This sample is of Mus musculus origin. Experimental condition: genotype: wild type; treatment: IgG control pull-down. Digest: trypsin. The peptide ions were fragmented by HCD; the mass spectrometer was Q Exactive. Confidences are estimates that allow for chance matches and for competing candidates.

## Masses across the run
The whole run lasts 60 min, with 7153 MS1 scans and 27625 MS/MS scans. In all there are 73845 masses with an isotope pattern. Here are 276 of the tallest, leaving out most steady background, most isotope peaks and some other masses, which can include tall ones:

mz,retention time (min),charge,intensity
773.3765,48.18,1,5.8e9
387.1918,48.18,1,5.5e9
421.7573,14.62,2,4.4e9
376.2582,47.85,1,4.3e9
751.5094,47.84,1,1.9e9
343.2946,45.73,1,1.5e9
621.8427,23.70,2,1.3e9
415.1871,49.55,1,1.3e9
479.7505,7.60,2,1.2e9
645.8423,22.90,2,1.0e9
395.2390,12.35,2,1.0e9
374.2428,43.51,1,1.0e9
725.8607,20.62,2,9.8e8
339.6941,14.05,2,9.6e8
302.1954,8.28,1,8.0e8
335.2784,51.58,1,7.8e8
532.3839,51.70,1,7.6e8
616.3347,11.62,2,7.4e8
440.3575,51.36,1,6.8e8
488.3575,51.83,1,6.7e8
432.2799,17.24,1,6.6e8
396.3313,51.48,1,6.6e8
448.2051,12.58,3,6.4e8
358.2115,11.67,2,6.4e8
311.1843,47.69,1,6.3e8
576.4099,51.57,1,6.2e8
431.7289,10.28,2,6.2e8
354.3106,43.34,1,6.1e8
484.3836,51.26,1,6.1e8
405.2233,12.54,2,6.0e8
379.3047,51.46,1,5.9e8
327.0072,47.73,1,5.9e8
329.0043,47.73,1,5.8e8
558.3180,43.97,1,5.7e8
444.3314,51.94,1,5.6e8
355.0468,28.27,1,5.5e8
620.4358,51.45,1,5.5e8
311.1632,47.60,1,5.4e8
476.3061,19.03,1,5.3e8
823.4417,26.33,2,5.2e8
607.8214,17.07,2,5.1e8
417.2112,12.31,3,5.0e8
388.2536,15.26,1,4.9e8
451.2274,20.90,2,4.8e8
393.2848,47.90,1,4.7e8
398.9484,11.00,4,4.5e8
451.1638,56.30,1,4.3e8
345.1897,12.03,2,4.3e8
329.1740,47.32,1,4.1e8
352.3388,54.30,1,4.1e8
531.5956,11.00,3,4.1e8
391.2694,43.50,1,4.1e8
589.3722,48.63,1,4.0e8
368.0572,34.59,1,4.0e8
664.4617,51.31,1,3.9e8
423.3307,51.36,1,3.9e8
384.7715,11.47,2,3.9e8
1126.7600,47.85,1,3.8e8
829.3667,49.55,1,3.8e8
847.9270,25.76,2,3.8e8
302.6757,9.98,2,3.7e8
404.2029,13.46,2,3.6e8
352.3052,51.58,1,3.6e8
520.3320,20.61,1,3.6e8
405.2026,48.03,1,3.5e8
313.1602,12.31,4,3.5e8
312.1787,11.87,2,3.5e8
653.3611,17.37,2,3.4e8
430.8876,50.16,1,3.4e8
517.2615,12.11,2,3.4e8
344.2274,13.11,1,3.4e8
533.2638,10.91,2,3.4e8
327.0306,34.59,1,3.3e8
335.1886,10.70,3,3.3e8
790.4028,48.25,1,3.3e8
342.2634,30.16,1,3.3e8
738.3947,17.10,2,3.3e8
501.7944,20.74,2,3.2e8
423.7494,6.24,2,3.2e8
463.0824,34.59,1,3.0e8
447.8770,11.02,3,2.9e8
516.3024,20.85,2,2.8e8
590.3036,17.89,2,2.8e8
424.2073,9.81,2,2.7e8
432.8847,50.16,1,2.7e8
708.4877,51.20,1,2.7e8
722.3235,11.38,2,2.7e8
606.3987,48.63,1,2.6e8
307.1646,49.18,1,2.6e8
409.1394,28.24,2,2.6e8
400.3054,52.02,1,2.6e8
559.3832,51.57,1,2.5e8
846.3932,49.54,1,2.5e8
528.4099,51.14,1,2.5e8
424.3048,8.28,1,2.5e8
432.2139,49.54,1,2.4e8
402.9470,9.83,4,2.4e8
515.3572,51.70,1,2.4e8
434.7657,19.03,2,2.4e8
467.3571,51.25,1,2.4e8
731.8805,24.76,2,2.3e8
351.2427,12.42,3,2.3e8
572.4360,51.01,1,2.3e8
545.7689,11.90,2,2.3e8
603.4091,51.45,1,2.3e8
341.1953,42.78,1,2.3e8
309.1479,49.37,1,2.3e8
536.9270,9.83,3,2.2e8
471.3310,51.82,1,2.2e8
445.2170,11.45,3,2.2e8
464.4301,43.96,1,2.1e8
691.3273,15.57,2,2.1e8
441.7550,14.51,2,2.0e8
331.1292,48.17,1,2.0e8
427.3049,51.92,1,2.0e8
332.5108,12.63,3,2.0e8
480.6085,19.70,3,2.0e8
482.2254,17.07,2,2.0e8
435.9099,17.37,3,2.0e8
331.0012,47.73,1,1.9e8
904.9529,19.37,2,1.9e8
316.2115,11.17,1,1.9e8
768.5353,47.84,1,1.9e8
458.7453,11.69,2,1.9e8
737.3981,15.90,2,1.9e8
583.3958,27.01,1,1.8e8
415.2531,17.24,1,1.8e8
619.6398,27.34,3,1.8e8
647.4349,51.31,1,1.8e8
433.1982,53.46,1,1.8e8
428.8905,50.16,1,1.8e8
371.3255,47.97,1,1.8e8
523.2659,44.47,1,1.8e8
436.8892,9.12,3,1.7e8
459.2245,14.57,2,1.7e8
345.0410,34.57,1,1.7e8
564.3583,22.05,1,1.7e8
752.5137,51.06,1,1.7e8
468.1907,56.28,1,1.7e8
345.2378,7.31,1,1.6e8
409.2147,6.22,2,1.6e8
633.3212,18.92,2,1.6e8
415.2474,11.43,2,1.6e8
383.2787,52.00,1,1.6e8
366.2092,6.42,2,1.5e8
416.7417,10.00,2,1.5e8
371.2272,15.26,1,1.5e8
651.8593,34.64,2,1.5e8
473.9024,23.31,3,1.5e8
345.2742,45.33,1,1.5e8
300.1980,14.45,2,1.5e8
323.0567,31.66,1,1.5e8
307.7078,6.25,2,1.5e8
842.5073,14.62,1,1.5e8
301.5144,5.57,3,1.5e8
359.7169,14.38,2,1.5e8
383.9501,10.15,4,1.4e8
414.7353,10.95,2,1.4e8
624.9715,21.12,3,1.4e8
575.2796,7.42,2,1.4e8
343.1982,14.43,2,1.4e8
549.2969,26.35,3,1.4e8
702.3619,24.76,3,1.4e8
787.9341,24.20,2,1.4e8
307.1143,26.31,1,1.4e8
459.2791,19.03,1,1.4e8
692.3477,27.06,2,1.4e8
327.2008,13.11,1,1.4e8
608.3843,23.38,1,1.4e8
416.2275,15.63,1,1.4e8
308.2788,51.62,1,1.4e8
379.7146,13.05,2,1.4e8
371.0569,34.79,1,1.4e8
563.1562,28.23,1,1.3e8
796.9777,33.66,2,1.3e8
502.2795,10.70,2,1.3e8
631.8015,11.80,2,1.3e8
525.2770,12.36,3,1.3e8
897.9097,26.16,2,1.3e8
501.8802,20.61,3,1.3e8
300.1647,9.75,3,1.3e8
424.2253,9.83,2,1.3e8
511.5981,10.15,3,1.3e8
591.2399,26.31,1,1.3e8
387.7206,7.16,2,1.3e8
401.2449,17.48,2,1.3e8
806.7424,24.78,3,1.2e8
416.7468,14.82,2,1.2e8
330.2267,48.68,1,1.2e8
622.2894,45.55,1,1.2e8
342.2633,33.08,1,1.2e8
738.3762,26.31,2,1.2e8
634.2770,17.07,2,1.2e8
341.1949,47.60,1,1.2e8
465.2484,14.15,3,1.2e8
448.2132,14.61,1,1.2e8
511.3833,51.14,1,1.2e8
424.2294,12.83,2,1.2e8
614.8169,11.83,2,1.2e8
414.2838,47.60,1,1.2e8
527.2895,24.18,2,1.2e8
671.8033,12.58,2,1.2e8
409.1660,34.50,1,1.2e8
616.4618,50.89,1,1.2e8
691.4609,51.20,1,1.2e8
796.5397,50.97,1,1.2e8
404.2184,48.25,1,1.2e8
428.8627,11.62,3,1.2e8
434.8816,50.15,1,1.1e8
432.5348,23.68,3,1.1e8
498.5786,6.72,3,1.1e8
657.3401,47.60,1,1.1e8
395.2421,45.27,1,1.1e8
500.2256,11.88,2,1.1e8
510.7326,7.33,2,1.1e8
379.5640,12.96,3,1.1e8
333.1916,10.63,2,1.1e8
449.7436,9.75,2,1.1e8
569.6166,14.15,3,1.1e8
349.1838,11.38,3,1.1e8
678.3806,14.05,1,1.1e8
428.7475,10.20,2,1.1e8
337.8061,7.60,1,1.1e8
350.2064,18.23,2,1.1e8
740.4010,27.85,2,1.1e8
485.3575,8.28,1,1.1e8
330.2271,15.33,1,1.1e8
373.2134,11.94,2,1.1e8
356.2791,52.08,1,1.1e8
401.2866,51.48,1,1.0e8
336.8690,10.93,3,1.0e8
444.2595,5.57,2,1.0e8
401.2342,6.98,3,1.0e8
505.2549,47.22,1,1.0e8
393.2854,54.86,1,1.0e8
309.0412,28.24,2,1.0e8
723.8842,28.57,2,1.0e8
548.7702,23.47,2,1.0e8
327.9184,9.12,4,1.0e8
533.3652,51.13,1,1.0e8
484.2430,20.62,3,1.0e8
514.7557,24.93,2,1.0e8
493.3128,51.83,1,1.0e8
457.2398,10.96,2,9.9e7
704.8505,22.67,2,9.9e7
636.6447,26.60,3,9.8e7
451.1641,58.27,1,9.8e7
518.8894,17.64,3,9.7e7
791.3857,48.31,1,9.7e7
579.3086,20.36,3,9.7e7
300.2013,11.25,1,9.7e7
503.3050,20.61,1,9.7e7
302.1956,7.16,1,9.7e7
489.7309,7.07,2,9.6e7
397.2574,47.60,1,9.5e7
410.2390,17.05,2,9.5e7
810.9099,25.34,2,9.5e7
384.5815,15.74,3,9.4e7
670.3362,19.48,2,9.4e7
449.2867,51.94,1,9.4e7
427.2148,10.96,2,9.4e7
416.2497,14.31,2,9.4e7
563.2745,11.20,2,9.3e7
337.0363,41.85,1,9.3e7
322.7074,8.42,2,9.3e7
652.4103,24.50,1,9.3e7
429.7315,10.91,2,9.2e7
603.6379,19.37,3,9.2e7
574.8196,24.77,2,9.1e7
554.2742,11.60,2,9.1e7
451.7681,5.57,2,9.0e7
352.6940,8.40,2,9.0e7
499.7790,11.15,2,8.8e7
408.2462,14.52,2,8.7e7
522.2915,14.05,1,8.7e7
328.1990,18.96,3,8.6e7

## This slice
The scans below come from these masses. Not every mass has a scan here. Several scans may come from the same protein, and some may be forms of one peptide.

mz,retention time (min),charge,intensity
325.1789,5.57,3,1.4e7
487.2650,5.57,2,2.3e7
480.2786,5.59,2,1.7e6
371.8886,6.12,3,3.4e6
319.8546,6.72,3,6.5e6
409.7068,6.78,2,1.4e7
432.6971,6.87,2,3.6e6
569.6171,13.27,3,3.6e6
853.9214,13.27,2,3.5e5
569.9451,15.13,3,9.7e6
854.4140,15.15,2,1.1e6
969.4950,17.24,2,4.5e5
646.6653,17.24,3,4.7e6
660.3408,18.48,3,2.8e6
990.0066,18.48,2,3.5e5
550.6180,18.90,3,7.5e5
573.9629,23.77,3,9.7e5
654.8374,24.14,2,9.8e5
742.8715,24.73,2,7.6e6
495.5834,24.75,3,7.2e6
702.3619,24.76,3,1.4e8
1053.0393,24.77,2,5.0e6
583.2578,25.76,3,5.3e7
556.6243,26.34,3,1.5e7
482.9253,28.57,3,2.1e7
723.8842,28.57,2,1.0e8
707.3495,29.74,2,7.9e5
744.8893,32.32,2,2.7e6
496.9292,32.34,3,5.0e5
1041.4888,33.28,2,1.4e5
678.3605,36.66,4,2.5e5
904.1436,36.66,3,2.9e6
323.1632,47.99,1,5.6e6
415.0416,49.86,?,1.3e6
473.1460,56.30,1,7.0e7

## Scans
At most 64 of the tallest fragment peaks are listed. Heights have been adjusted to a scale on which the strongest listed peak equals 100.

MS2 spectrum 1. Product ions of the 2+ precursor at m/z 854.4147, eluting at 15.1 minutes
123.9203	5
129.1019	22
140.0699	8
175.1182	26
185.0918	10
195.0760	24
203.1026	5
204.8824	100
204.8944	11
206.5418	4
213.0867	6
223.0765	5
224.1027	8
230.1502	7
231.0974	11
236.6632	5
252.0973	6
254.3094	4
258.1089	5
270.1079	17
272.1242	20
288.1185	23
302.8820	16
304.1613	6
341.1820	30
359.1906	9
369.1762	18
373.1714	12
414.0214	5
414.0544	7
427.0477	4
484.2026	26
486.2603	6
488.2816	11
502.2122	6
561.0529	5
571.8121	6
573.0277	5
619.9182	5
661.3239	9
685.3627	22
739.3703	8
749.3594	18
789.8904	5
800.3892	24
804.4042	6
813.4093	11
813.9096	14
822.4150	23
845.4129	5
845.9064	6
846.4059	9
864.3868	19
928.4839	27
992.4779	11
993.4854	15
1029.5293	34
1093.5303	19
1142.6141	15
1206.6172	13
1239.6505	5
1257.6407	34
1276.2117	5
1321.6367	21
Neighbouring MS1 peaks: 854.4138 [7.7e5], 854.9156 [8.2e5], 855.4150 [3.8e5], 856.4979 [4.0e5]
Fragment annotation:
- y1, 175.1182
- y2, 304.1613
- y4, 488.2816
- y6, 749.3594
- y7, 864.3868
- y8, 992.4779
- y9, 1093.5303
- y10, 1206.6172
- y11, 1321.6367
- y11²⁺, 661.3239
- y13²⁺, 739.3703
- y14²⁺, 789.8904
- b2, 231.0974
- b3, 288.1185
- b5, 502.2122
- y6-CH4SO, 685.3627
- y7-CH4SO, 800.3892
- y8-CH4SO, 928.4839
- y9-CH4SO, 1029.5293
- y10-CH4SO, 1142.6141
- y11-CH4SO, 1257.6407
- b2-H2O, 213.0867
- b3-H2O, 270.1079
- b4-H2O, 369.1762
- b5-H2O, 484.2026
- a2, 203.1026
- prec-CH4SO²⁺, 822.4150
- prec-H2O²⁺, 845.4129
- prec-NH3²⁺, 845.9064
- int(GVD), 272.1242
- int(TGVD), 373.1714
- prec-NH3²⁺ isotope, 846.4059
First choice: ETGVDLTKDNM[Oxidation]ALQ[Deamidated]R - 99%
Source protein: Stress-70 protein, mitochondrial (Hspa9, P38647)

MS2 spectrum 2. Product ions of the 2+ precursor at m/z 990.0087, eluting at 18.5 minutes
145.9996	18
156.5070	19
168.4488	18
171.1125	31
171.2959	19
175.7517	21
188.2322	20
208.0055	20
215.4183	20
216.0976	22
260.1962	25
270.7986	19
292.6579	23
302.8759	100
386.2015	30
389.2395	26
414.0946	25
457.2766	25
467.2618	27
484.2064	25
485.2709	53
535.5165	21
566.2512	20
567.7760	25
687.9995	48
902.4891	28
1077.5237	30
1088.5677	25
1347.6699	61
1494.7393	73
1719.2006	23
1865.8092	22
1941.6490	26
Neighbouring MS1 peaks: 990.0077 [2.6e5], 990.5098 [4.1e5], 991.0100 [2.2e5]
Fragment annotation:
- y2, 260.1962
- y3, 389.2395
- y8, 902.4891
- y10, 1088.5677
- y13, 1347.6699
- y14, 1494.7393
- b1, 171.1125
- b3, 386.2015
- b4, 485.2709
- b10, 1077.5237
- b11²⁺, 567.7760
- b4-H2O, 467.2618
- a4, 457.2766
- int(SQ), 216.0976
First choice: [Acetyl]-KSQVFSTAADGQTQVEIK - 90%
Source protein: Stress-70 protein, mitochondrial (Hspa9, P38647)

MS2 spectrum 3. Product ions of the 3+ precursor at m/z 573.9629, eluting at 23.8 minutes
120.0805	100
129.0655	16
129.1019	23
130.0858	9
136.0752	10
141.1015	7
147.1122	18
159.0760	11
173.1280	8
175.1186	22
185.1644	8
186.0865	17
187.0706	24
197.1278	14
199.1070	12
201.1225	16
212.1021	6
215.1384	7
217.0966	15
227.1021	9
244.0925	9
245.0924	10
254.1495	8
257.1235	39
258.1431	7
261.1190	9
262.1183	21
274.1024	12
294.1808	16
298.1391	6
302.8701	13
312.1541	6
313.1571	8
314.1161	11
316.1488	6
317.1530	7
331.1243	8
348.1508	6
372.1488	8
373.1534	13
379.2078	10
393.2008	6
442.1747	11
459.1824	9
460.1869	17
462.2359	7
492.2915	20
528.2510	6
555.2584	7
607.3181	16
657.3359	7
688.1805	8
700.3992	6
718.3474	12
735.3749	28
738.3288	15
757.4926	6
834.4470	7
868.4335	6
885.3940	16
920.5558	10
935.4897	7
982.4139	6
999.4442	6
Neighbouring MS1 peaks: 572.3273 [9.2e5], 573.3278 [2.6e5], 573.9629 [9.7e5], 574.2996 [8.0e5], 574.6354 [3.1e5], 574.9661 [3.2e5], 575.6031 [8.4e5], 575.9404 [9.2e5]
Fragment annotation:
- y1, 175.1186
- y3, 379.2078
- y4, 492.2915
- y5, 607.3181
- y6, 735.3749
- y7, 834.4470
- y8, 935.4897
- b2, 245.0924
- b5, 657.3359
- b6²⁺, 393.2008
- y6-NH3, 718.3474
- b7-H2O, 868.4335
- a2, 217.0966
- immonium F, 120.0805
First choice: M[Oxidation]PK[Carbamidomethyl]VQQTVQDLFGR - 55% / MP[Oxidation]K[Carbamidomethyl]VQQTVQDLFGR - 20% / another sequence or form - 25%
Source protein: Stress-70 protein, mitochondrial (Hspa9, P38647), if the peptide is right

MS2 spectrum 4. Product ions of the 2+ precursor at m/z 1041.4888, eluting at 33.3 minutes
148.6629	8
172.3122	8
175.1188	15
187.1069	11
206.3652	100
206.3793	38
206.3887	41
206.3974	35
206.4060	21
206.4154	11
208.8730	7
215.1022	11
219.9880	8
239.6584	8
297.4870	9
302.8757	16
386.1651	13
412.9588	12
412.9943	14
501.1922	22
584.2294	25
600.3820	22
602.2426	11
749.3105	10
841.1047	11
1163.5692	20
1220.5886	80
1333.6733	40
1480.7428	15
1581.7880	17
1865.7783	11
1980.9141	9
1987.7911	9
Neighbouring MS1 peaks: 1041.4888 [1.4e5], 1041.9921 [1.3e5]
Fragment annotation:
- y1, 175.1188
- y5, 600.3820
- y10, 1163.5692
- y11, 1220.5886
- y12, 1333.6733
- y13, 1480.7428
- y14, 1581.7880
- b2, 215.1022
- b4, 386.1651
- b5, 501.1922
- b6, 602.2426
- b7, 749.3105
- b6-H2O, 584.2294
- a2, 187.1069
First choice: [Delta:H(2)C(2)]-STNGDTFLGGEDFDQALLR - 85% / another sequence or form - 15%
Source protein: Stress-70 protein, mitochondrial (Hspa9, P38647)

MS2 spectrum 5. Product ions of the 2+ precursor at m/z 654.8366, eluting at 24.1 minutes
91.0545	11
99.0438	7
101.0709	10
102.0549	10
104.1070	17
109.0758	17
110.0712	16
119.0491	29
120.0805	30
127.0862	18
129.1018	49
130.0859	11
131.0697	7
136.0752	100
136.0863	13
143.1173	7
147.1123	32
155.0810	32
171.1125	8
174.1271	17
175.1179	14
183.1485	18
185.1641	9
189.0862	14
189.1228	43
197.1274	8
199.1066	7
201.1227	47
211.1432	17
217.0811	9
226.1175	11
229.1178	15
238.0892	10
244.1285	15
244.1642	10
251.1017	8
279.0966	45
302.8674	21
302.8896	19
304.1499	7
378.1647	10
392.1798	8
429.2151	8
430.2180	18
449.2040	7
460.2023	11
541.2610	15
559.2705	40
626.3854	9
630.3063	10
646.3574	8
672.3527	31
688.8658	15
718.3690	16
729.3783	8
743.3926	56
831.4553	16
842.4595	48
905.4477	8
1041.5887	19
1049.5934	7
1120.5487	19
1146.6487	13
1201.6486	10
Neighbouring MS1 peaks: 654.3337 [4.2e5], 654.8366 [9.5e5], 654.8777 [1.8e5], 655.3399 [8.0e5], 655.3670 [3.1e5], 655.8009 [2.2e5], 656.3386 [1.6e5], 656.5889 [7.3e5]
Fragment annotation:
- y2, 189.1228
- y3, 304.1499
- b2, 217.0811
- b4, 460.2023
- b5, 559.2705
- b6, 672.3527
- b7, 743.3926
- b8, 842.4595
- b10, 1120.5487
- y2-H2O, 171.1125
- y4-H2O, 449.2040
- y8-H2O, 831.4553
- b5-H2O, 541.2610
- a2, 189.0862
- int(VYD), 378.1647
- int(YDL), 392.1798
- immonium E, 102.0549
- immonium Y, 136.0752
First choice: SEDKVIAVYDLG - 99%
Source protein: Stress-70 protein, mitochondrial (Hspa9, P38647)

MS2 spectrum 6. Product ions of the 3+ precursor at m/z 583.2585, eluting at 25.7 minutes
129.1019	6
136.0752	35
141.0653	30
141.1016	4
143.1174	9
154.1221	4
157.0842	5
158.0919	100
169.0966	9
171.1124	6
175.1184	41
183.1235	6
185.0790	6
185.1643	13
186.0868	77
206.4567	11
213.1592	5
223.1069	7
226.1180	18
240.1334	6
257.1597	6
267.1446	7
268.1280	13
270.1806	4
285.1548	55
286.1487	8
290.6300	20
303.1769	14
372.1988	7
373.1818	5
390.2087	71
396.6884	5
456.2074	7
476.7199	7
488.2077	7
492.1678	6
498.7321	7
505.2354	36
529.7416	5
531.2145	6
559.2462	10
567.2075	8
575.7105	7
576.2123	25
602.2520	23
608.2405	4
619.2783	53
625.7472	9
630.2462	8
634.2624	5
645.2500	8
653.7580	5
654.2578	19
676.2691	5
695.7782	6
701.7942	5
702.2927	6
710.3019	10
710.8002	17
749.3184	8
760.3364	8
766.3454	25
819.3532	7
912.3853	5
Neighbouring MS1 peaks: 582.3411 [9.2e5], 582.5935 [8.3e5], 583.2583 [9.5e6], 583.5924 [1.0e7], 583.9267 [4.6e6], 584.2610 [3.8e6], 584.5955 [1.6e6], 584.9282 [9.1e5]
Fragment annotation: no ion series assigned
First choice: unidentified

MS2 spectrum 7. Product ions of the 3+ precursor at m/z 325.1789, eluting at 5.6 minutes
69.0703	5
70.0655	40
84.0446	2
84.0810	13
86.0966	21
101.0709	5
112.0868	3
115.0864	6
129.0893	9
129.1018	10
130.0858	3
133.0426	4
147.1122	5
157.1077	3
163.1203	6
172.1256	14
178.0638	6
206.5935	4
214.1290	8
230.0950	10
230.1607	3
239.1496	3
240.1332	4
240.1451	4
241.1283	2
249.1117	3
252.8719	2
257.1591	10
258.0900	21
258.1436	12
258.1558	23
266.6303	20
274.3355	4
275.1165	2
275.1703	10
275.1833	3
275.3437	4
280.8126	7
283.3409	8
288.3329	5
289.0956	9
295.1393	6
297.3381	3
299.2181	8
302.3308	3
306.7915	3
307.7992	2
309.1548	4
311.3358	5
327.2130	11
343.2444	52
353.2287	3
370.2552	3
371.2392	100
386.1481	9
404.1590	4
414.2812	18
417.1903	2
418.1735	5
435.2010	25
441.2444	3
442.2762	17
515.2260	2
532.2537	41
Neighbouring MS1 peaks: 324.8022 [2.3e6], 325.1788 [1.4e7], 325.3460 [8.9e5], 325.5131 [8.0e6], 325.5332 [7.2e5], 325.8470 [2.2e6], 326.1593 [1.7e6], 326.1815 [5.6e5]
Fragment annotation:
- y1, 147.1122
- y2, 275.1703
- y3, 435.2010
- y4, 532.2537
- y4²⁺, 266.6303
- b2, 258.1558
- b3, 371.2392
- b4, 442.2762
- y1-H2O, 129.1018
- y1-NH3, 130.0858
- y2-H2O, 257.1591
- y2-NH3, 258.1436
- y3-H2O, 417.1903
- y3-NH3, 418.1735
- y4-NH3, 515.2260
- b2-H2O, 240.1451
- b2-NH3, 241.1283
- b3-H2O, 353.2287
- a2, 230.1607
- a3, 343.2444
- a4, 414.2812
- int(PC[Carbamidomethyl]-CO), 230.0950
- int(PC[Carbamidomethyl]), 258.0900
- int(C[Carbamidomethyl]Q), 289.0956
- int(PC[Carbamidomethyl]Q), 386.1481
- immonium P, 70.0655
- immonium Q-NH3, 84.0446
- immonium K-NH3, 84.0810
- immonium L/I, 86.0966
- immonium Q, 101.0709
- immonium R-NH3, 112.0868
- immonium C(cam), 133.0426
First choice: RTIAPC[Carbamidomethyl]QK - 99%
Source protein: Stress-70 protein, mitochondrial (Hspa9, P38647)

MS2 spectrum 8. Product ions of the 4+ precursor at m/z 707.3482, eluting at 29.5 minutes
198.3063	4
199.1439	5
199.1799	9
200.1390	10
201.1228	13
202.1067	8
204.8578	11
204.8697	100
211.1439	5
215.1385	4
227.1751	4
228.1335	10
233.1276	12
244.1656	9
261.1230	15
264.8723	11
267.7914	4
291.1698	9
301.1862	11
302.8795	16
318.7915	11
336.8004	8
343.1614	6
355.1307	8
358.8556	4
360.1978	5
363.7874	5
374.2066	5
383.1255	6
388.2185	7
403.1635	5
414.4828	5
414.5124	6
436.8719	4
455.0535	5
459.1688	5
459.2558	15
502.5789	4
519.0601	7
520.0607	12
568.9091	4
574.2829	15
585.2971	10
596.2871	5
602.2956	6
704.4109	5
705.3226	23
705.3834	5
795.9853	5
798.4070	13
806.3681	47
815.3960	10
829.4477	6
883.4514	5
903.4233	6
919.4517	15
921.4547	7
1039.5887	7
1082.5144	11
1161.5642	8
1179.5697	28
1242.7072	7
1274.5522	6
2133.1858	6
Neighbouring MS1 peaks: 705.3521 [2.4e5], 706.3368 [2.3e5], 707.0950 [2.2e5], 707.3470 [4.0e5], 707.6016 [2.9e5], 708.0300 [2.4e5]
Fragment annotation:
- y2, 244.1656
- y3, 301.1862
- y4, 388.2185
- y5, 459.2558
- y6, 574.2829
- y7, 705.3226
- y8, 806.3681
- y9, 919.4517
- y10, 1082.5144
- y11, 1179.5697
- b2, 200.1390
- b5, 602.2956
- b11²⁺, 596.2871
- y11-H2O, 1161.5642
- b15-NH3²⁺, 815.3960
- int(DIN), 343.1614
- int(LPY), 374.2066
- int(C[Carbamidomethyl]EL), 403.1635
First choice: AKC[Carbamidomethyl]ELSSSVQTDINLPYLTMDASGPK selected as M+1 - 98%
Source protein: Stress-70 protein, mitochondrial (Hspa9, P38647)

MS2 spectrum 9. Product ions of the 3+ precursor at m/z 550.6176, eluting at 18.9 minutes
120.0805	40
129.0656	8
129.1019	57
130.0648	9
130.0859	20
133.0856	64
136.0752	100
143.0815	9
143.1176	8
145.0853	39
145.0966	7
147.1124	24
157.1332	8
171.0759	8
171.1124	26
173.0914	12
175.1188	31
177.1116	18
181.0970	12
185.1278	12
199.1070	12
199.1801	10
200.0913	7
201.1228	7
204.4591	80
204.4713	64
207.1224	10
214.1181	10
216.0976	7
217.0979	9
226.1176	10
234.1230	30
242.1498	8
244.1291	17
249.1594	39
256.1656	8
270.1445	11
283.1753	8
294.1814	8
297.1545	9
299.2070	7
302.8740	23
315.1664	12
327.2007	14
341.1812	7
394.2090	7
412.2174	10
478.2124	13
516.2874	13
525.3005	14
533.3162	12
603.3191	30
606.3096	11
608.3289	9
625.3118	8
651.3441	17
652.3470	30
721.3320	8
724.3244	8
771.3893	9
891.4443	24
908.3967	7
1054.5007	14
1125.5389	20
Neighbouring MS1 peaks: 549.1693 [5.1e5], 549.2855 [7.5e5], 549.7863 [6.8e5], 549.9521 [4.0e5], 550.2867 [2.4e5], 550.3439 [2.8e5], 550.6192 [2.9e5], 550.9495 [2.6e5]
Fragment annotation:
- y1, 147.1124
- y4, 478.2124
- y5, 606.3096
- y6, 721.3320
- y8, 891.4443
- y9, 1054.5007
- y10, 1125.5389
- b2, 199.1070
- b3, 270.1445
- b4, 341.1812
- b5, 412.2174
- b6, 525.3005
- y1-H2O, 129.1019
- y1-NH3, 130.0859
- y2-H2O, 244.1291
- b2-H2O, 181.0970
- b5-H2O, 394.2090
- a2, 171.1124
- a3, 242.1498
- int(AAA), 214.1181
- int(AAL), 256.1656
- int(TAAA), 315.1664
- int(AAAL), 327.2007
- immonium Y, 136.0752
First choice: PTAAALAYGLDKSEDK - 99%
Source protein: Stress-70 protein, mitochondrial (Hspa9, P38647)

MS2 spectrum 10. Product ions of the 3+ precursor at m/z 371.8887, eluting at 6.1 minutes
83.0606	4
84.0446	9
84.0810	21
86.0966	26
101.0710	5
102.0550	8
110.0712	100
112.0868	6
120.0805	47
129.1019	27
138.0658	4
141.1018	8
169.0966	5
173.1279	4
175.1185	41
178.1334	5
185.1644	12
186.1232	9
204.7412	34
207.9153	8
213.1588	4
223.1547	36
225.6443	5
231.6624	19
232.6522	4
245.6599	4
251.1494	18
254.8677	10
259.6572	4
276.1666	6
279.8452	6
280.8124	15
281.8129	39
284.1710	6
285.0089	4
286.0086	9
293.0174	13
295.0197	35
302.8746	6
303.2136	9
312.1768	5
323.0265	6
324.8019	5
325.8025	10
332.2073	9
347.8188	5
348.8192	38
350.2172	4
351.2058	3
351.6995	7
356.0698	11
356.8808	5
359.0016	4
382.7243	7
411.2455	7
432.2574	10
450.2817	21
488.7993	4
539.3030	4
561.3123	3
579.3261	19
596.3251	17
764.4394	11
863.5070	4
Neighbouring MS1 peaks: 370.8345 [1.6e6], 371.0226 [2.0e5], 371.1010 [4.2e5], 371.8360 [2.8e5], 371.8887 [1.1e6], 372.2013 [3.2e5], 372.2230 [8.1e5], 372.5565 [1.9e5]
Fragment annotation:
- y1, 175.1185
- y2, 303.2136
- y3, 450.2817
- y3²⁺, 225.6443
- y4, 579.3261
- y5, 764.4394
- y5²⁺, 382.7243
- y6, 863.5070
- y6²⁺, 432.2574
- y7²⁺, 488.7993
- b2, 251.1494
- b3, 350.2172
- y4-H2O, 561.3123
- b3-H2O, 332.2073
- b4-NH3²⁺, 259.6572
- a2, 223.1547
- int(IV-CO), 185.1644
- int(IV), 213.1588
- immonium E-H2O, 84.0446
- immonium K-NH3, 84.0810
- immonium L/I, 86.0966
- immonium E, 102.0550
- immonium H, 110.0712
- immonium R-NH3, 112.0868
- immonium F, 120.0805
First choice: HIVK[Carbamidomethyl]EFKR - 75% / another sequence or form - 25%
Source protein: Stress-70 protein, mitochondrial (Hspa9, P38647), if the peptide is right

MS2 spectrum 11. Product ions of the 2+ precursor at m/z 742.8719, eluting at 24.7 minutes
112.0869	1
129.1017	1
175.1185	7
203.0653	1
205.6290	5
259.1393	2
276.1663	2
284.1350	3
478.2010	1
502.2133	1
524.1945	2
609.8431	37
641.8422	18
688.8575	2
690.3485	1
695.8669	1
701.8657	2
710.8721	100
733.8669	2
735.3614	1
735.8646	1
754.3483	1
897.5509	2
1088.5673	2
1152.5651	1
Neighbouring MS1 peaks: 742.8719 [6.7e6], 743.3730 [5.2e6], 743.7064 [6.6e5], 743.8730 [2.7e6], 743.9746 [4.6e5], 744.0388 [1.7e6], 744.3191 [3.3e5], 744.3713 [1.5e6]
Fragment annotation:
- y1, 175.1185
- y2, 276.1663
- y12²⁺, 641.8422
- b2, 203.0653
- b5, 524.1945
- y2-NH3, 259.1393
- y9-CH4SO, 897.5509
- y11-NH3, 1152.5651
- y12-CH4SO²⁺, 609.8431
- y13-H2O²⁺, 690.3485
- prec-CH4SO²⁺, 710.8721
- prec-H2O²⁺, 733.8669
- immonium R-NH3, 112.0869
First choice: SDIGEVILVGGM[Oxidation]TR with a sodium ion in place of a proton (+21.982 Da) (unlocalised) - 40% / another sequence or form - 60%
Source protein: Stress-70 protein, mitochondrial (Hspa9, P38647), if the peptide is right

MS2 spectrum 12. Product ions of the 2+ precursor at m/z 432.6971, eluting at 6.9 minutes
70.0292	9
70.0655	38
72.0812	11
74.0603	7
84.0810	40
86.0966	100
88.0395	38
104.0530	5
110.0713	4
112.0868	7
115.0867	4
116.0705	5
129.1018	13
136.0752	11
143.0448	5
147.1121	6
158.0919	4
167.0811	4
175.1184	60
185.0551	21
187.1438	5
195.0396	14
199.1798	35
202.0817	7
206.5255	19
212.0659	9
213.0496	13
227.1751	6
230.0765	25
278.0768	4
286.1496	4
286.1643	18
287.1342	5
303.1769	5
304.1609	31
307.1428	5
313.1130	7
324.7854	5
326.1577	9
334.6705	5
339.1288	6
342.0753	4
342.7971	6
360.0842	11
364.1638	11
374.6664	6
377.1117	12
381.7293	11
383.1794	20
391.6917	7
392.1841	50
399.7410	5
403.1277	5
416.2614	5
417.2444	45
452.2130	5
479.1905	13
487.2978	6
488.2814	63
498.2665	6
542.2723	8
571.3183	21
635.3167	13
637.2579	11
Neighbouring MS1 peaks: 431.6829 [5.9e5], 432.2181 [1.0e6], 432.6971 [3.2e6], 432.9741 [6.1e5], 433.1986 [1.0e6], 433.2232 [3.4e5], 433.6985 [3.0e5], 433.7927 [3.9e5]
Compared with scan 1, the neutral mass is about 843.44 Da lighter. The peaks in common include that scan's y1, y2 and y4.
Fragment annotation:
- y1, 175.1184
- y2, 304.1609
- y3, 417.2444
- y4, 488.2814
- y5, 635.3167
- b2, 230.0765
- b3, 377.1117
- y1-NH3, 158.0919
- y2-H2O, 286.1496
- y2-NH3, 287.1342
- y5-CH4SO, 571.3183
- b2-H2O, 212.0659
- b2-NH3, 213.0496
- b3-CH4SO, 313.1130
- b3-NH3, 360.0842
- a1, 88.0395
- a2, 202.0817
- immonium L/I, 86.0966
- immonium M, 104.0530
- immonium R-NH3, 112.0868
First choice: DNM[Oxidation]ALQ[Deamidated]R - 99%
Source protein: Stress-70 protein, mitochondrial (Hspa9, P38647)

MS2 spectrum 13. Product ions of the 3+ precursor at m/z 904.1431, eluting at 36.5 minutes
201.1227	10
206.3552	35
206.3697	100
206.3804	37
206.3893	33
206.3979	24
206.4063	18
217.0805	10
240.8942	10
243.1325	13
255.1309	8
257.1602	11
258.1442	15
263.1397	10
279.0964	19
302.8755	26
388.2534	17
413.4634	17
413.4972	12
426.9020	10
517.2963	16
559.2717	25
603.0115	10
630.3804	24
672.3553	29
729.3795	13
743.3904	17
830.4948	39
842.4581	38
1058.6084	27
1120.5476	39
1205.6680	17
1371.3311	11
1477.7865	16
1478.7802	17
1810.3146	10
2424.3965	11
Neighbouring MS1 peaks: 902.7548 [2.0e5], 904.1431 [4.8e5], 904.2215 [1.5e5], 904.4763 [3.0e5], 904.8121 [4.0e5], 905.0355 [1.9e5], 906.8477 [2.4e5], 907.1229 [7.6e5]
Against scan 5, this peptide measures about 1401.75 Da heavier. Shared peaks include scan 5's b2, b5, b6, b7, b8 and b10.
Fragment annotation:
- y3, 388.2534
- y4, 517.2963
- y5, 630.3804
- y7, 830.4948
- y9, 1058.6084
- y10, 1205.6680
- y14, 1477.7865
- b2, 217.0805
- b5, 559.2717
- b6, 672.3553
- b7, 743.3904
- b8, 842.4581
- b10, 1120.5476
- y2-H2O, 257.1602
- y2-NH3, 258.1442
- int(IS), 201.1227
- int(LE), 243.1325
- int(VY), 263.1397
- int(YD), 279.0964
- y14 isotope, 1478.7802
First choice: SEDKVIAVYDLGGGTFDISILEIQK - 99%
Source protein: Stress-70 protein, mitochondrial (Hspa9, P38647)

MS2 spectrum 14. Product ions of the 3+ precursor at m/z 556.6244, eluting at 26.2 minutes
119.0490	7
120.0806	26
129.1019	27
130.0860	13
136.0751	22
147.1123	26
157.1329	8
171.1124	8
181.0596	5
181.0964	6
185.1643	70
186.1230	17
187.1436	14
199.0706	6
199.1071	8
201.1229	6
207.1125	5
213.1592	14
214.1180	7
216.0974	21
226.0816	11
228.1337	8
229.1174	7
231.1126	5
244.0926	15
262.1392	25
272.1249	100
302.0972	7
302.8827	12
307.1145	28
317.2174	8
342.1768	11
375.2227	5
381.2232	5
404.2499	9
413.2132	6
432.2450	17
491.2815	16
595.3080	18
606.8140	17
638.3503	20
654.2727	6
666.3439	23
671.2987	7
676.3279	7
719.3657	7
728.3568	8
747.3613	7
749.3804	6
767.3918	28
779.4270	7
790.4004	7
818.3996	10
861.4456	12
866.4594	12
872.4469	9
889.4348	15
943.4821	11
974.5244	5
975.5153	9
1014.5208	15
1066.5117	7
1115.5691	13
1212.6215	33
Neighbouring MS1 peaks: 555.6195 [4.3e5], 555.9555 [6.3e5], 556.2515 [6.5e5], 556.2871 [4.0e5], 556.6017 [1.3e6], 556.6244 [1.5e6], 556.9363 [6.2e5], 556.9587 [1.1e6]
Fragment annotation: no ion series assigned
First choice: unidentified

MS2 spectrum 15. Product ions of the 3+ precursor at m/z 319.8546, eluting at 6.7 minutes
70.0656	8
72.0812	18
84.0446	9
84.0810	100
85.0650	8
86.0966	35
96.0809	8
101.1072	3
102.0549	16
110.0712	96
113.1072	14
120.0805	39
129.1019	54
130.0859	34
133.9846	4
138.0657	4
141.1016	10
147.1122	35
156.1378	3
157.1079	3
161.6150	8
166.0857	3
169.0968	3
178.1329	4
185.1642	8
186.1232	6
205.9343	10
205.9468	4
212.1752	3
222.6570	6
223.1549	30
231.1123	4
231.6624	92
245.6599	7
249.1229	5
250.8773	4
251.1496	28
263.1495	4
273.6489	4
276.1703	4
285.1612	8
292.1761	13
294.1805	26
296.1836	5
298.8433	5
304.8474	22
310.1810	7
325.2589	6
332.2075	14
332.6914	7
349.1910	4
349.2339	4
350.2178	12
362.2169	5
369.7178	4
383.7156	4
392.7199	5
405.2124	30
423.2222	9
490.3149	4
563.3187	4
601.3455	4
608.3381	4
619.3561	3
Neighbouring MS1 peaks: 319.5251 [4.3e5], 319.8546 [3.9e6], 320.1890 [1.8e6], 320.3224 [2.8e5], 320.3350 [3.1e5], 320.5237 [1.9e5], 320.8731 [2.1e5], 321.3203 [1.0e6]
Fragment annotation:
- y1, 147.1122
- y2, 294.1805
- y3, 423.2222
- y4, 608.3381
- b2, 251.1496
- b3, 350.2178
- b5²⁺, 332.6914
- y1-H2O, 129.1019
- y1-NH3, 130.0859
- y2-H2O, 276.1703
- y3-H2O, 405.2124
- b3-H2O, 332.2075
- a2, 223.1549
- immonium V, 72.0812
- immonium E-H2O, 84.0446
- immonium K-NH3, 84.0810
- immonium L/I, 86.0966
- immonium K, 101.1072
- immonium E, 102.0549
- immonium H, 110.0712
- immonium F, 120.0805
First choice: HIVK[Carbamidomethyl]EFK - 75% / another sequence or form - 25%
Source protein: Stress-70 protein, mitochondrial (Hspa9, P38647), if the peptide is right

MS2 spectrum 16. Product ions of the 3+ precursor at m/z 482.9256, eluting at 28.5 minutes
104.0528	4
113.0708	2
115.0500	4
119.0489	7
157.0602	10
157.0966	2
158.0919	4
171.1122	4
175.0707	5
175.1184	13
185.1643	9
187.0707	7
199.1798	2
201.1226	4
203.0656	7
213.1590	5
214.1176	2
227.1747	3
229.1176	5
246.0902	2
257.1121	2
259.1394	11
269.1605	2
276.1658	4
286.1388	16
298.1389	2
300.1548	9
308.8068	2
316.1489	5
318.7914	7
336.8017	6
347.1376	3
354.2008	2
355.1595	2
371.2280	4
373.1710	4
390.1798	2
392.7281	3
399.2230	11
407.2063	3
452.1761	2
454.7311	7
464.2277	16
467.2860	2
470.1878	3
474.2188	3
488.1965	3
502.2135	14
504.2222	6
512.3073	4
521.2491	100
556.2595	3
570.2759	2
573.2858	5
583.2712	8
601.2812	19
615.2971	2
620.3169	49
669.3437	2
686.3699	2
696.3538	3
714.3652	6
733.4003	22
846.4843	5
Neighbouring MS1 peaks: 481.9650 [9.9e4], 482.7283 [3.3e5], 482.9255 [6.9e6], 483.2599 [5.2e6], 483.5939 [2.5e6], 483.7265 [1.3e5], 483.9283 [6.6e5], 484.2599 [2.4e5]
Fragment annotation:
- y1, 175.1184
- y2, 276.1658
- y3, 407.2063
- y4, 464.2277
- y5, 521.2491
- y6, 620.3169
- y7, 733.4003
- y8, 846.4843
- b2, 203.0656
- b3, 316.1489
- b4, 373.1710
- b5, 502.2135
- b6, 601.2812
- b7, 714.3652
- y1-NH3, 158.0919
- y2-NH3, 259.1394
- y3-NH3, 390.1798
- y5-NH3, 504.2222
- b3-H2O, 298.1389
- b4-H2O, 355.1595
- b6-H2O, 583.2712
- b7-H2O, 696.3538
- a2, 175.0707
- a5, 474.2188
- a6, 573.2858
- a7, 686.3699
- int(GG), 115.0500
- int(VG), 157.0966
- int(IG), 171.1122
- int(VI-CO), 185.1643
- int(GE), 187.0707
- int(IL-CO), 199.1798
- int(DI-CO), 201.1226
- int(VI), 213.1590
- int(VGG), 214.1176
- int(IL), 227.1747
- int(DI), 229.1176
- int(GGM), 246.0902
- int(DIG), 286.1388
- int(IGE), 300.1548
- int(GGMT), 347.1376
- int(IGEV), 399.2230
- immonium M, 104.0528
First choice: SDIGEVILVGGMTR - 99%
Source protein: Stress-70 protein, mitochondrial (Hspa9, P38647)

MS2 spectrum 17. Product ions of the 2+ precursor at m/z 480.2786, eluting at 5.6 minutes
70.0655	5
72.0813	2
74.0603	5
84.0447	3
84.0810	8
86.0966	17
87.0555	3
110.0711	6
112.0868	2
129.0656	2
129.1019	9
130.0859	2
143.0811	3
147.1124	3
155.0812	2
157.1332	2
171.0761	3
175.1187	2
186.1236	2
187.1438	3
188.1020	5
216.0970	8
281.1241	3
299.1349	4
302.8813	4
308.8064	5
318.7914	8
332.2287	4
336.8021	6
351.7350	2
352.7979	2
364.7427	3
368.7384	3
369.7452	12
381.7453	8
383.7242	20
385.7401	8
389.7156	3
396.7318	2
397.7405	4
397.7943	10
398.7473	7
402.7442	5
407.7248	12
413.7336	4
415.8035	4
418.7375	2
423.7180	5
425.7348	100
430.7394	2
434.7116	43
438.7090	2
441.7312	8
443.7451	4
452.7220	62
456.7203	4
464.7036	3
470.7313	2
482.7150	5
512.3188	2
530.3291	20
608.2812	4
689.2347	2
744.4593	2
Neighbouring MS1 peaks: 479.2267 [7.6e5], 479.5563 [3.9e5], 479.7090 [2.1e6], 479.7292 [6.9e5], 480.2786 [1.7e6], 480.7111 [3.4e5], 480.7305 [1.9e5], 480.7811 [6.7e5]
Fragment annotation:
- y1, 147.1124
- y2, 332.2287
- y4, 530.3291
- y6, 744.4593
- b2, 216.0970
- y1-H2O, 129.1019
- y1-NH3, 130.0859
- y4-H2O, 512.3188
- b3-H2O, 299.1349
- a1, 87.0555
- a2, 188.1020
- immonium P, 70.0655
- immonium T, 74.0603
- immonium K-NH3, 84.0810
- immonium L/I, 86.0966
First choice: NTTIPTK[Carbamidomethyl]K - 40% / another sequence or form - 60%
Source protein: Stress-70 protein, mitochondrial (Hspa9, P38647), if the peptide is right

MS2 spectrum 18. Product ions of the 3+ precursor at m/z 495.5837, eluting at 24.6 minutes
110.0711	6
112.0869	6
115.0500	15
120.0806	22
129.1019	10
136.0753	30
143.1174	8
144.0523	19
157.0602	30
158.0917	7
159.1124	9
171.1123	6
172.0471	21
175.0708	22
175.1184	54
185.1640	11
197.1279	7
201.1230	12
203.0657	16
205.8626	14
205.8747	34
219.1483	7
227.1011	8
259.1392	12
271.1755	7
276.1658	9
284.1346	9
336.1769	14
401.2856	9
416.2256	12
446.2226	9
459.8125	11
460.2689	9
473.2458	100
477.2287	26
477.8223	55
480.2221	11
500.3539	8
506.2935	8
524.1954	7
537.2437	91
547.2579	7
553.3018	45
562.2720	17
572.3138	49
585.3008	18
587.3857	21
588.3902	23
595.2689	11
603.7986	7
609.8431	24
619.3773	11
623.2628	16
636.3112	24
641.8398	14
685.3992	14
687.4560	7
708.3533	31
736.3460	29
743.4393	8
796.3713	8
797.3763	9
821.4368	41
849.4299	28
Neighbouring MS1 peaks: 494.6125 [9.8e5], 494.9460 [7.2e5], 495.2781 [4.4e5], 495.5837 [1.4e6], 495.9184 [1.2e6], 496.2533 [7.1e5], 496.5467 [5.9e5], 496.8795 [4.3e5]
Against scan 16, this peptide measures about 37.97 Da heavier. Shared peaks include that scan's b2, y1 and y2.
Fragment annotation:
- y1, 175.1184
- y2, 276.1658
- y4, 480.2221
- y5, 537.2437
- y6, 636.3112
- y11²⁺, 585.3008
- y12²⁺, 641.8398
- b2, 203.0657
- b5, 524.1954
- b6, 623.2628
- b7, 736.3460
- b8, 849.4299
- y1-NH3, 158.0917
- y2-NH3, 259.1392
- y4-CH4SO, 416.2256
- y5-CH4SO, 473.2458
- y6-CH4SO, 572.3138
- y7-CH4SO, 685.3992
- y11-CH4SO²⁺, 553.3018
- y12-CH4SO²⁺, 609.8431
- a2, 175.0708
- a6, 595.2689
- a7, 708.3533
- a8, 821.4368
- immonium R-NH3, 112.0869
First choice: SDIGEVILVGGM[Oxidation]TR + a sodium ion in place of a proton (+21.982 Da) (site open) - 90%
Source protein: Stress-70 protein, mitochondrial (Hspa9, P38647)

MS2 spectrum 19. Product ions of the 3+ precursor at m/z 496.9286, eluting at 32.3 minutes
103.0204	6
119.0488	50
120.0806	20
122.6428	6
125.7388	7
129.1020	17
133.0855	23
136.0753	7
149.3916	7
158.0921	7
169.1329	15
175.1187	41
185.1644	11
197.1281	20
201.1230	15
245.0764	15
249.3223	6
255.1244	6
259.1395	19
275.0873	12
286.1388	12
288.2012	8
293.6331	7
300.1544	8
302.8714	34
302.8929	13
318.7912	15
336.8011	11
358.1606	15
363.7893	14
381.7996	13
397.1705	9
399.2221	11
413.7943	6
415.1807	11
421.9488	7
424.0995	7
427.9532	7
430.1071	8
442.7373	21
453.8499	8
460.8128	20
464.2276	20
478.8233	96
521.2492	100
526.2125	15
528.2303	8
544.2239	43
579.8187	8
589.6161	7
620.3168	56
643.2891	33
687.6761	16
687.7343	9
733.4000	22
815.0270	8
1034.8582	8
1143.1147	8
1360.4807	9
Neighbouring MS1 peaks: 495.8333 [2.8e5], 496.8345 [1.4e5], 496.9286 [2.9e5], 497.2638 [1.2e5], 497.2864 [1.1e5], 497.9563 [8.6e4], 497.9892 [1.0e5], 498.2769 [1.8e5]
Compared with scan 16, this peptide measures about 42.01 Da heavier. The peaks in common include scan 16's y1, y4, y5, y6 and y7. Moved by the same mass: scan 16's b2 to 245.0764, b3 to 358.1606, b4 to 415.1807, b5 to 544.2239, b6 to 643.2891.
Fragment annotation:
- y1, 175.1187
- y4, 464.2276
- y5, 521.2492
- y6, 620.3168
- y7, 733.4000
- b2, 245.0764
- b3, 358.1606
- b4, 415.1807
- b5, 544.2239
- b6, 643.2891
- y1-NH3, 158.0921
- y2-NH3, 259.1395
- b4-H2O, 397.1705
- b5-H2O, 526.2125
- int(DIG), 286.1388
- int(IGE), 300.1544
- int(IGEV), 399.2221
First choice: [Acetyl]-SDIGEVILVGGMTR - 90%
Source protein: Stress-70 protein, mitochondrial (Hspa9, P38647)

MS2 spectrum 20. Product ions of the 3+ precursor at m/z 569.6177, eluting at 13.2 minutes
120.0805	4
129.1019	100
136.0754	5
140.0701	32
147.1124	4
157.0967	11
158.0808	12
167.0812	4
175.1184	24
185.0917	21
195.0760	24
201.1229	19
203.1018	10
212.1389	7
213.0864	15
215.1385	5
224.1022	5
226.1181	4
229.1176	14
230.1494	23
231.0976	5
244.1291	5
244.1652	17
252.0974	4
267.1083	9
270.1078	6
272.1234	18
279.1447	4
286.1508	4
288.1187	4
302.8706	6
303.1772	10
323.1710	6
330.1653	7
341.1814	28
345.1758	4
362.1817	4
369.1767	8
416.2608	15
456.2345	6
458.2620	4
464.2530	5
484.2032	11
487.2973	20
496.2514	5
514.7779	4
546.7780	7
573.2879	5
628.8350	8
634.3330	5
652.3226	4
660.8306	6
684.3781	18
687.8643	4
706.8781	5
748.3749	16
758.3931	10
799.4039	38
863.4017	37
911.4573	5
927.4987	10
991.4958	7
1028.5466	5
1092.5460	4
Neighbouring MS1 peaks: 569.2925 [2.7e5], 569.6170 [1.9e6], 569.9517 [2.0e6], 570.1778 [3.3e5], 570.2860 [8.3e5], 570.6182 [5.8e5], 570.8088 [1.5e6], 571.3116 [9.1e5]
Against scan 1, the neutral mass is about 0.98 Da lighter. Shared peaks include that scan's b2, b3 and y1. Moved by the same mass: scan 1's y2 to 303.1772, y4 to 487.2973, y6 to 748.3749, y7 to 863.4017, y8 to 991.4958.
Fragment annotation:
- y1, 175.1184
- y2, 303.1772
- y3, 416.2608
- y4, 487.2973
- y5, 634.3330
- y6, 748.3749
- y7, 863.4017
- y8, 991.4958
- y8²⁺, 496.2514
- y9, 1092.5460
- y9²⁺, 546.7780
- y11²⁺, 660.8306
- b2, 231.0976
- b3, 288.1187
- y2-NH3, 286.1508
- y6-CH4SO, 684.3781
- y7-CH4SO, 799.4039
- y8-CH4SO, 927.4987
- y8-CH4SO²⁺, 464.2530
- y9-CH4SO, 1028.5466
- y9-CH4SO²⁺, 514.7779
- y11-CH4SO²⁺, 628.8350
- y11-NH3²⁺, 652.3226
- b2-H2O, 213.0864
- b3-H2O, 270.1078
- b4-H2O, 369.1767
- b5-H2O, 484.2032
- a2, 203.1018
- int(GVD), 272.1234
- int(DLT), 330.1653
- int(TKD), 345.1758
- int(DLTK), 458.2620
First choice: ETGVDLTKDNM[Oxidation]ALQR - 99%
Source protein: Stress-70 protein, mitochondrial (Hspa9, P38647)

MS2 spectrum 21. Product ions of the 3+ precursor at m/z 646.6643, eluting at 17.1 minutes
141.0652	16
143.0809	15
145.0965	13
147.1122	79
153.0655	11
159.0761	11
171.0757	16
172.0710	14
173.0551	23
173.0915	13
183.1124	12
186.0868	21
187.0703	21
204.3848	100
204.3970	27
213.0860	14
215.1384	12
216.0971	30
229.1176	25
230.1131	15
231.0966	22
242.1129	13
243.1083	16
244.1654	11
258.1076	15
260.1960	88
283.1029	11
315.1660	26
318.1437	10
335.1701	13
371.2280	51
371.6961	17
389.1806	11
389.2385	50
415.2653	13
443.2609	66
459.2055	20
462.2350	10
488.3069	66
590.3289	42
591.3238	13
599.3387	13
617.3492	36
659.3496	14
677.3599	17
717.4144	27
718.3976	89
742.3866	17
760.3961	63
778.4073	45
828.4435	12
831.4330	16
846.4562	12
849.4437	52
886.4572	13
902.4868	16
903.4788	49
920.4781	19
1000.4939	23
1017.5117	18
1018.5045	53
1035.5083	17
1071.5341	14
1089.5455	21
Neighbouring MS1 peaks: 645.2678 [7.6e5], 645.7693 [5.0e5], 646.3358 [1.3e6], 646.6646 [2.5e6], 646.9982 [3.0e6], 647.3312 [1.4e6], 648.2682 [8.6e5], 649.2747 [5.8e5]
Fragment annotation:
- y1, 147.1122
- y2, 260.1960
- y3, 389.2385
- y4, 488.3069
- y5, 617.3492
- y6, 718.3976
- y7, 846.4562
- y8, 903.4788
- y9, 1018.5045
- y10, 1089.5455
- b4, 443.2609
- b5, 590.3289
- b6, 677.3599
- b7, 778.4073
- b8, 849.4437
- b9, 920.4781
- b10, 1035.5083
- y3-H2O, 371.2280
- y5-H2O, 599.3387
- y7-H2O, 828.4435
- y8-NH3, 886.4572
- y9-H2O, 1000.4939
- y10-H2O, 1071.5341
- b6-H2O, 659.3496
- b7-H2O, 760.3961
- b8-H2O, 831.4330
- a4, 415.2653
- int(AA), 143.0809
- int(TA-CO), 145.0965
- int(AD-CO), 159.0761
- int(DG), 173.0551
- int(TA), 173.0915
- int(GQ), 186.0868
- int(AD), 187.0703
- int(TQ[Deamidated]-H2O), 213.0860
- int(SQ), 216.0971
- int(Q[Deamidated]V), 229.1176
- int(QT), 230.1131
- int(TQ[Deamidated]), 231.0966
- int(AAD), 258.1076
- int(SQV), 315.1660
- int(TQ[Deamidated]VE), 459.2055
- int(SQVF), 462.2350
First choice: KSQVFSTAADGQTQ[Deamidated]VEIK - 95%
Source protein: Stress-70 protein, mitochondrial (Hspa9, P38647)

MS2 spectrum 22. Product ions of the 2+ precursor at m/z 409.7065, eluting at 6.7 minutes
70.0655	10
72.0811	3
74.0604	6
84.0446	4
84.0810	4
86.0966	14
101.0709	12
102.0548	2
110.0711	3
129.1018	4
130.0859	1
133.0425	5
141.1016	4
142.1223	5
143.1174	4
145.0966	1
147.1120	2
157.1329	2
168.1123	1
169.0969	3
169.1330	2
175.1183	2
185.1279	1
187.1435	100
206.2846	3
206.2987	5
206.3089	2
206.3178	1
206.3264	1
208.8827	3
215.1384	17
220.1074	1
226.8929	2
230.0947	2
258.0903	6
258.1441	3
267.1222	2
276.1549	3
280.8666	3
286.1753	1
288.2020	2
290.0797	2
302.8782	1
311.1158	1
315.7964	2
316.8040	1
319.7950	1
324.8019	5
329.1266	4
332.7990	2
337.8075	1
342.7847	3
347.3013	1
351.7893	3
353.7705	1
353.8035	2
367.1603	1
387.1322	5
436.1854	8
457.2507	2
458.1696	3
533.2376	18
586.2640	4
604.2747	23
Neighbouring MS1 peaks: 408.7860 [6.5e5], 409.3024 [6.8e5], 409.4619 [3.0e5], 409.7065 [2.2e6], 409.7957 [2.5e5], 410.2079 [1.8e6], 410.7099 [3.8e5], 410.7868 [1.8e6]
Fragment annotation:
- y1, 147.1120
- y2, 276.1549
- y3, 436.1854
- y4, 533.2376
- y4²⁺, 267.1222
- y5, 604.2747
- b2, 215.1384
- b3, 286.1753
- y1-H2O, 129.1018
- y1-NH3, 130.0859
- y2-H2O, 258.1441
- a1, 74.0604
- a2, 187.1435
- int(AP-CO), 141.1016
- int(IA-CO), 157.1329
- int(AP), 169.0969
- int(IA), 185.1279
- int(PC[Carbamidomethyl]-CO), 230.0947
- int(PC[Carbamidomethyl]), 258.0903
- int(C[Carbamidomethyl]Q[Deamidated]), 290.0797
- int(APC[Carbamidomethyl]), 329.1266
- int(PC[Carbamidomethyl]Q[Deamidated]), 387.1322
- int(APC[Carbamidomethyl]Q[Deamidated]), 458.1696
- immonium P, 70.0655
- immonium K-NH3, 84.0810
- immonium L/I, 86.0966
- immonium C(cam), 133.0425
First choice: TIAPC[Carbamidomethyl]Q[Deamidated]K - 99%
Source protein: Stress-70 protein, mitochondrial (Hspa9, P38647)

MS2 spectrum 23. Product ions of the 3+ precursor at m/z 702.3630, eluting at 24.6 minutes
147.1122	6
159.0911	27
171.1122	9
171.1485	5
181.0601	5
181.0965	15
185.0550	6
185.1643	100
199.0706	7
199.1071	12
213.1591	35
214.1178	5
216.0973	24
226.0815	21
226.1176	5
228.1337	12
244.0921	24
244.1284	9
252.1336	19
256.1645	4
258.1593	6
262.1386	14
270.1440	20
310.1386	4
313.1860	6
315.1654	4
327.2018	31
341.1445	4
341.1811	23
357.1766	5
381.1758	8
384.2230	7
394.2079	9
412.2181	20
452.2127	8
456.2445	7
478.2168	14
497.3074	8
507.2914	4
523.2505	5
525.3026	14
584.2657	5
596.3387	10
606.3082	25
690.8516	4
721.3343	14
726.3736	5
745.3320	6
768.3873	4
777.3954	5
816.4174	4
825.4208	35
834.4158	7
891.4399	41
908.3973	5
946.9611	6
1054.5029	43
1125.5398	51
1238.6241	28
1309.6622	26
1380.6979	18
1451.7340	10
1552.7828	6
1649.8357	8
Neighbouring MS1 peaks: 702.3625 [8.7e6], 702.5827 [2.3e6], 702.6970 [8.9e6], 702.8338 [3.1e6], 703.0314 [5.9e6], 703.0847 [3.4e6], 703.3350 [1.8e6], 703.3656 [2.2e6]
Relative to scan 9, the neutral mass is about 455.24 Da heavier. The peaks in common include scan 9's y1, y4, y5, y6, y8, y9 and y10.
Fragment annotation:
- y1, 147.1122
- y2, 262.1386
- y4, 478.2168
- y5, 606.3082
- y6, 721.3343
- y7, 834.4158
- y8, 891.4399
- y9, 1054.5029
- y10, 1125.5398
- y11, 1238.6241
- y12, 1309.6622
- y13, 1380.6979
- y13²⁺, 690.8516
- y14, 1451.7340
- y14²⁺, 726.3736
- y15, 1552.7828
- y16, 1649.8357
- y16²⁺, 825.4208
- y18²⁺, 946.9611
- b2, 213.1591
- b3, 327.2018
- b4, 456.2445
- y2-H2O, 244.1284
- y15-NH3²⁺, 768.3873
- a2, 185.1643
- int(GL), 171.1122
- int(PT-H2O), 181.0965
- int(PT), 199.1071
- int(AAA), 214.1178
- int(NE-CO), 216.0973
- int(NE-H2O), 226.0815
- int(IN), 228.1337
- int(NE), 244.0921
- int(PTA-H2O), 252.1336
- int(AAL), 256.1645
- int(PTA), 270.1440
- int(TAAA), 315.1654
- int(NEP), 341.1445
- int(PTAA), 341.1811
- int(INE), 357.1766
- int(PTAAA), 412.2181
- int(PTAAAL), 525.3026
First choice: VINEPTAAALAYGLDKSEDK - 99%
Source protein: Stress-70 protein, mitochondrial (Hspa9, P38647)

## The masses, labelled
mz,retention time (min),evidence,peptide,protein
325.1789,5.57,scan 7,RTIAPC[Carbamidomethyl]QK,Hspa9
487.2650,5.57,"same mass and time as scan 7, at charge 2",RTIAPC[Carbamidomethyl]QK,Hspa9
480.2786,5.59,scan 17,NTTIPTK[Carbamidomethyl]K (only a guess),"Hspa9, if the peptide is right"
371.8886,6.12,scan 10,HIVK[Carbamidomethyl]EFKR (uncertain),"Hspa9, if the peptide is right"
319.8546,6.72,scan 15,HIVK[Carbamidomethyl]EFK (uncertain),"Hspa9, if the peptide is right"
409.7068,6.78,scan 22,TIAPC[Carbamidomethyl]Q[Deamidated]K,Hspa9
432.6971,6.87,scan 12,DNM[Oxidation]ALQ[Deamidated]R,Hspa9
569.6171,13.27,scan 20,ETGVDLTKDNM[Oxidation]ALQR,Hspa9
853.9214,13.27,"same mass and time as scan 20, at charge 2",ETGVDLTKDNM[Oxidation]ALQR,Hspa9
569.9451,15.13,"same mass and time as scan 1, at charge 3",ETGVDLTKDNM[Oxidation]ALQ[Deamidated]R,Hspa9
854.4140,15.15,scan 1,ETGVDLTKDNM[Oxidation]ALQ[Deamidated]R,Hspa9
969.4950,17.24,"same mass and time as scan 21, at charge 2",KSQVFSTAADGQTQ[Deamidated]VEIK,Hspa9
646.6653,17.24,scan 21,KSQVFSTAADGQTQ[Deamidated]VEIK,Hspa9
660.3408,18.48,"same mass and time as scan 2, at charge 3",[Acetyl]-KSQVFSTAADGQTQVEIK,Hspa9
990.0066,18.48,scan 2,[Acetyl]-KSQVFSTAADGQTQVEIK,Hspa9
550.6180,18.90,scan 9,PTAAALAYGLDKSEDK,Hspa9
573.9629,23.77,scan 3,M[Oxidation]PK[Carbamidomethyl]VQQTVQDLFGR (uncertain),"Hspa9, if the peptide is right"
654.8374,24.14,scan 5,SEDKVIAVYDLG,Hspa9
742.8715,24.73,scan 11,SDIGEVILVGGM[Oxidation]TR with a sodium ion in place of a proton (+21.982 Da); the site is not settled (only a guess),"Hspa9, if the peptide is right"
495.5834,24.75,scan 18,"SDIGEVILVGGM[Oxidation]TR plus a sodium ion in place of a proton (+21.982 Da), site not determined",Hspa9
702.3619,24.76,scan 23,VINEPTAAALAYGLDKSEDK,Hspa9
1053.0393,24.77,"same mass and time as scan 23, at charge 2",VINEPTAAALAYGLDKSEDK,Hspa9
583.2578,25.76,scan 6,unlabelled,-
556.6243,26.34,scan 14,unlabelled,-
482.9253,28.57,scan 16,SDIGEVILVGGMTR,Hspa9
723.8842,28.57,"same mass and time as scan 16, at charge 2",SDIGEVILVGGMTR,Hspa9
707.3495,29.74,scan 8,AKC[Carbamidomethyl]ELSSSVQTDINLPYLTMDASGPK selected as M+1,Hspa9
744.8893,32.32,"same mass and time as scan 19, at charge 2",[Acetyl]-SDIGEVILVGGMTR,Hspa9
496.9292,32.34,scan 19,[Acetyl]-SDIGEVILVGGMTR,Hspa9
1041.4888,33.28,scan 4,[Delta:H(2)C(2)]-STNGDTFLGGEDFDQALLR,Hspa9
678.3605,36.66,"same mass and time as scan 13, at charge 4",SEDKVIAVYDLGGGTFDISILEIQK,Hspa9
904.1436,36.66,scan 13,SEDKVIAVYDLGGGTFDISILEIQK,Hspa9
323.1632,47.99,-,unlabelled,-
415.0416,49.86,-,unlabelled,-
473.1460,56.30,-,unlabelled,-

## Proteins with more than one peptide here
- Scans 1, 2, 4, 5, 7, 8, 9, 12, 13, 16, 18, 19, 20, 21, 22 and 23: 12 peptides of Stress-70 protein, mitochondrial (Hspa9, P38647). These scans cover residues 219-259, 266-284, 293-307, 315-340, 361-368, 378-391 and 468-485 of its 679 residues. Scans 3, 10, 11, 15 and 17 may belong here too.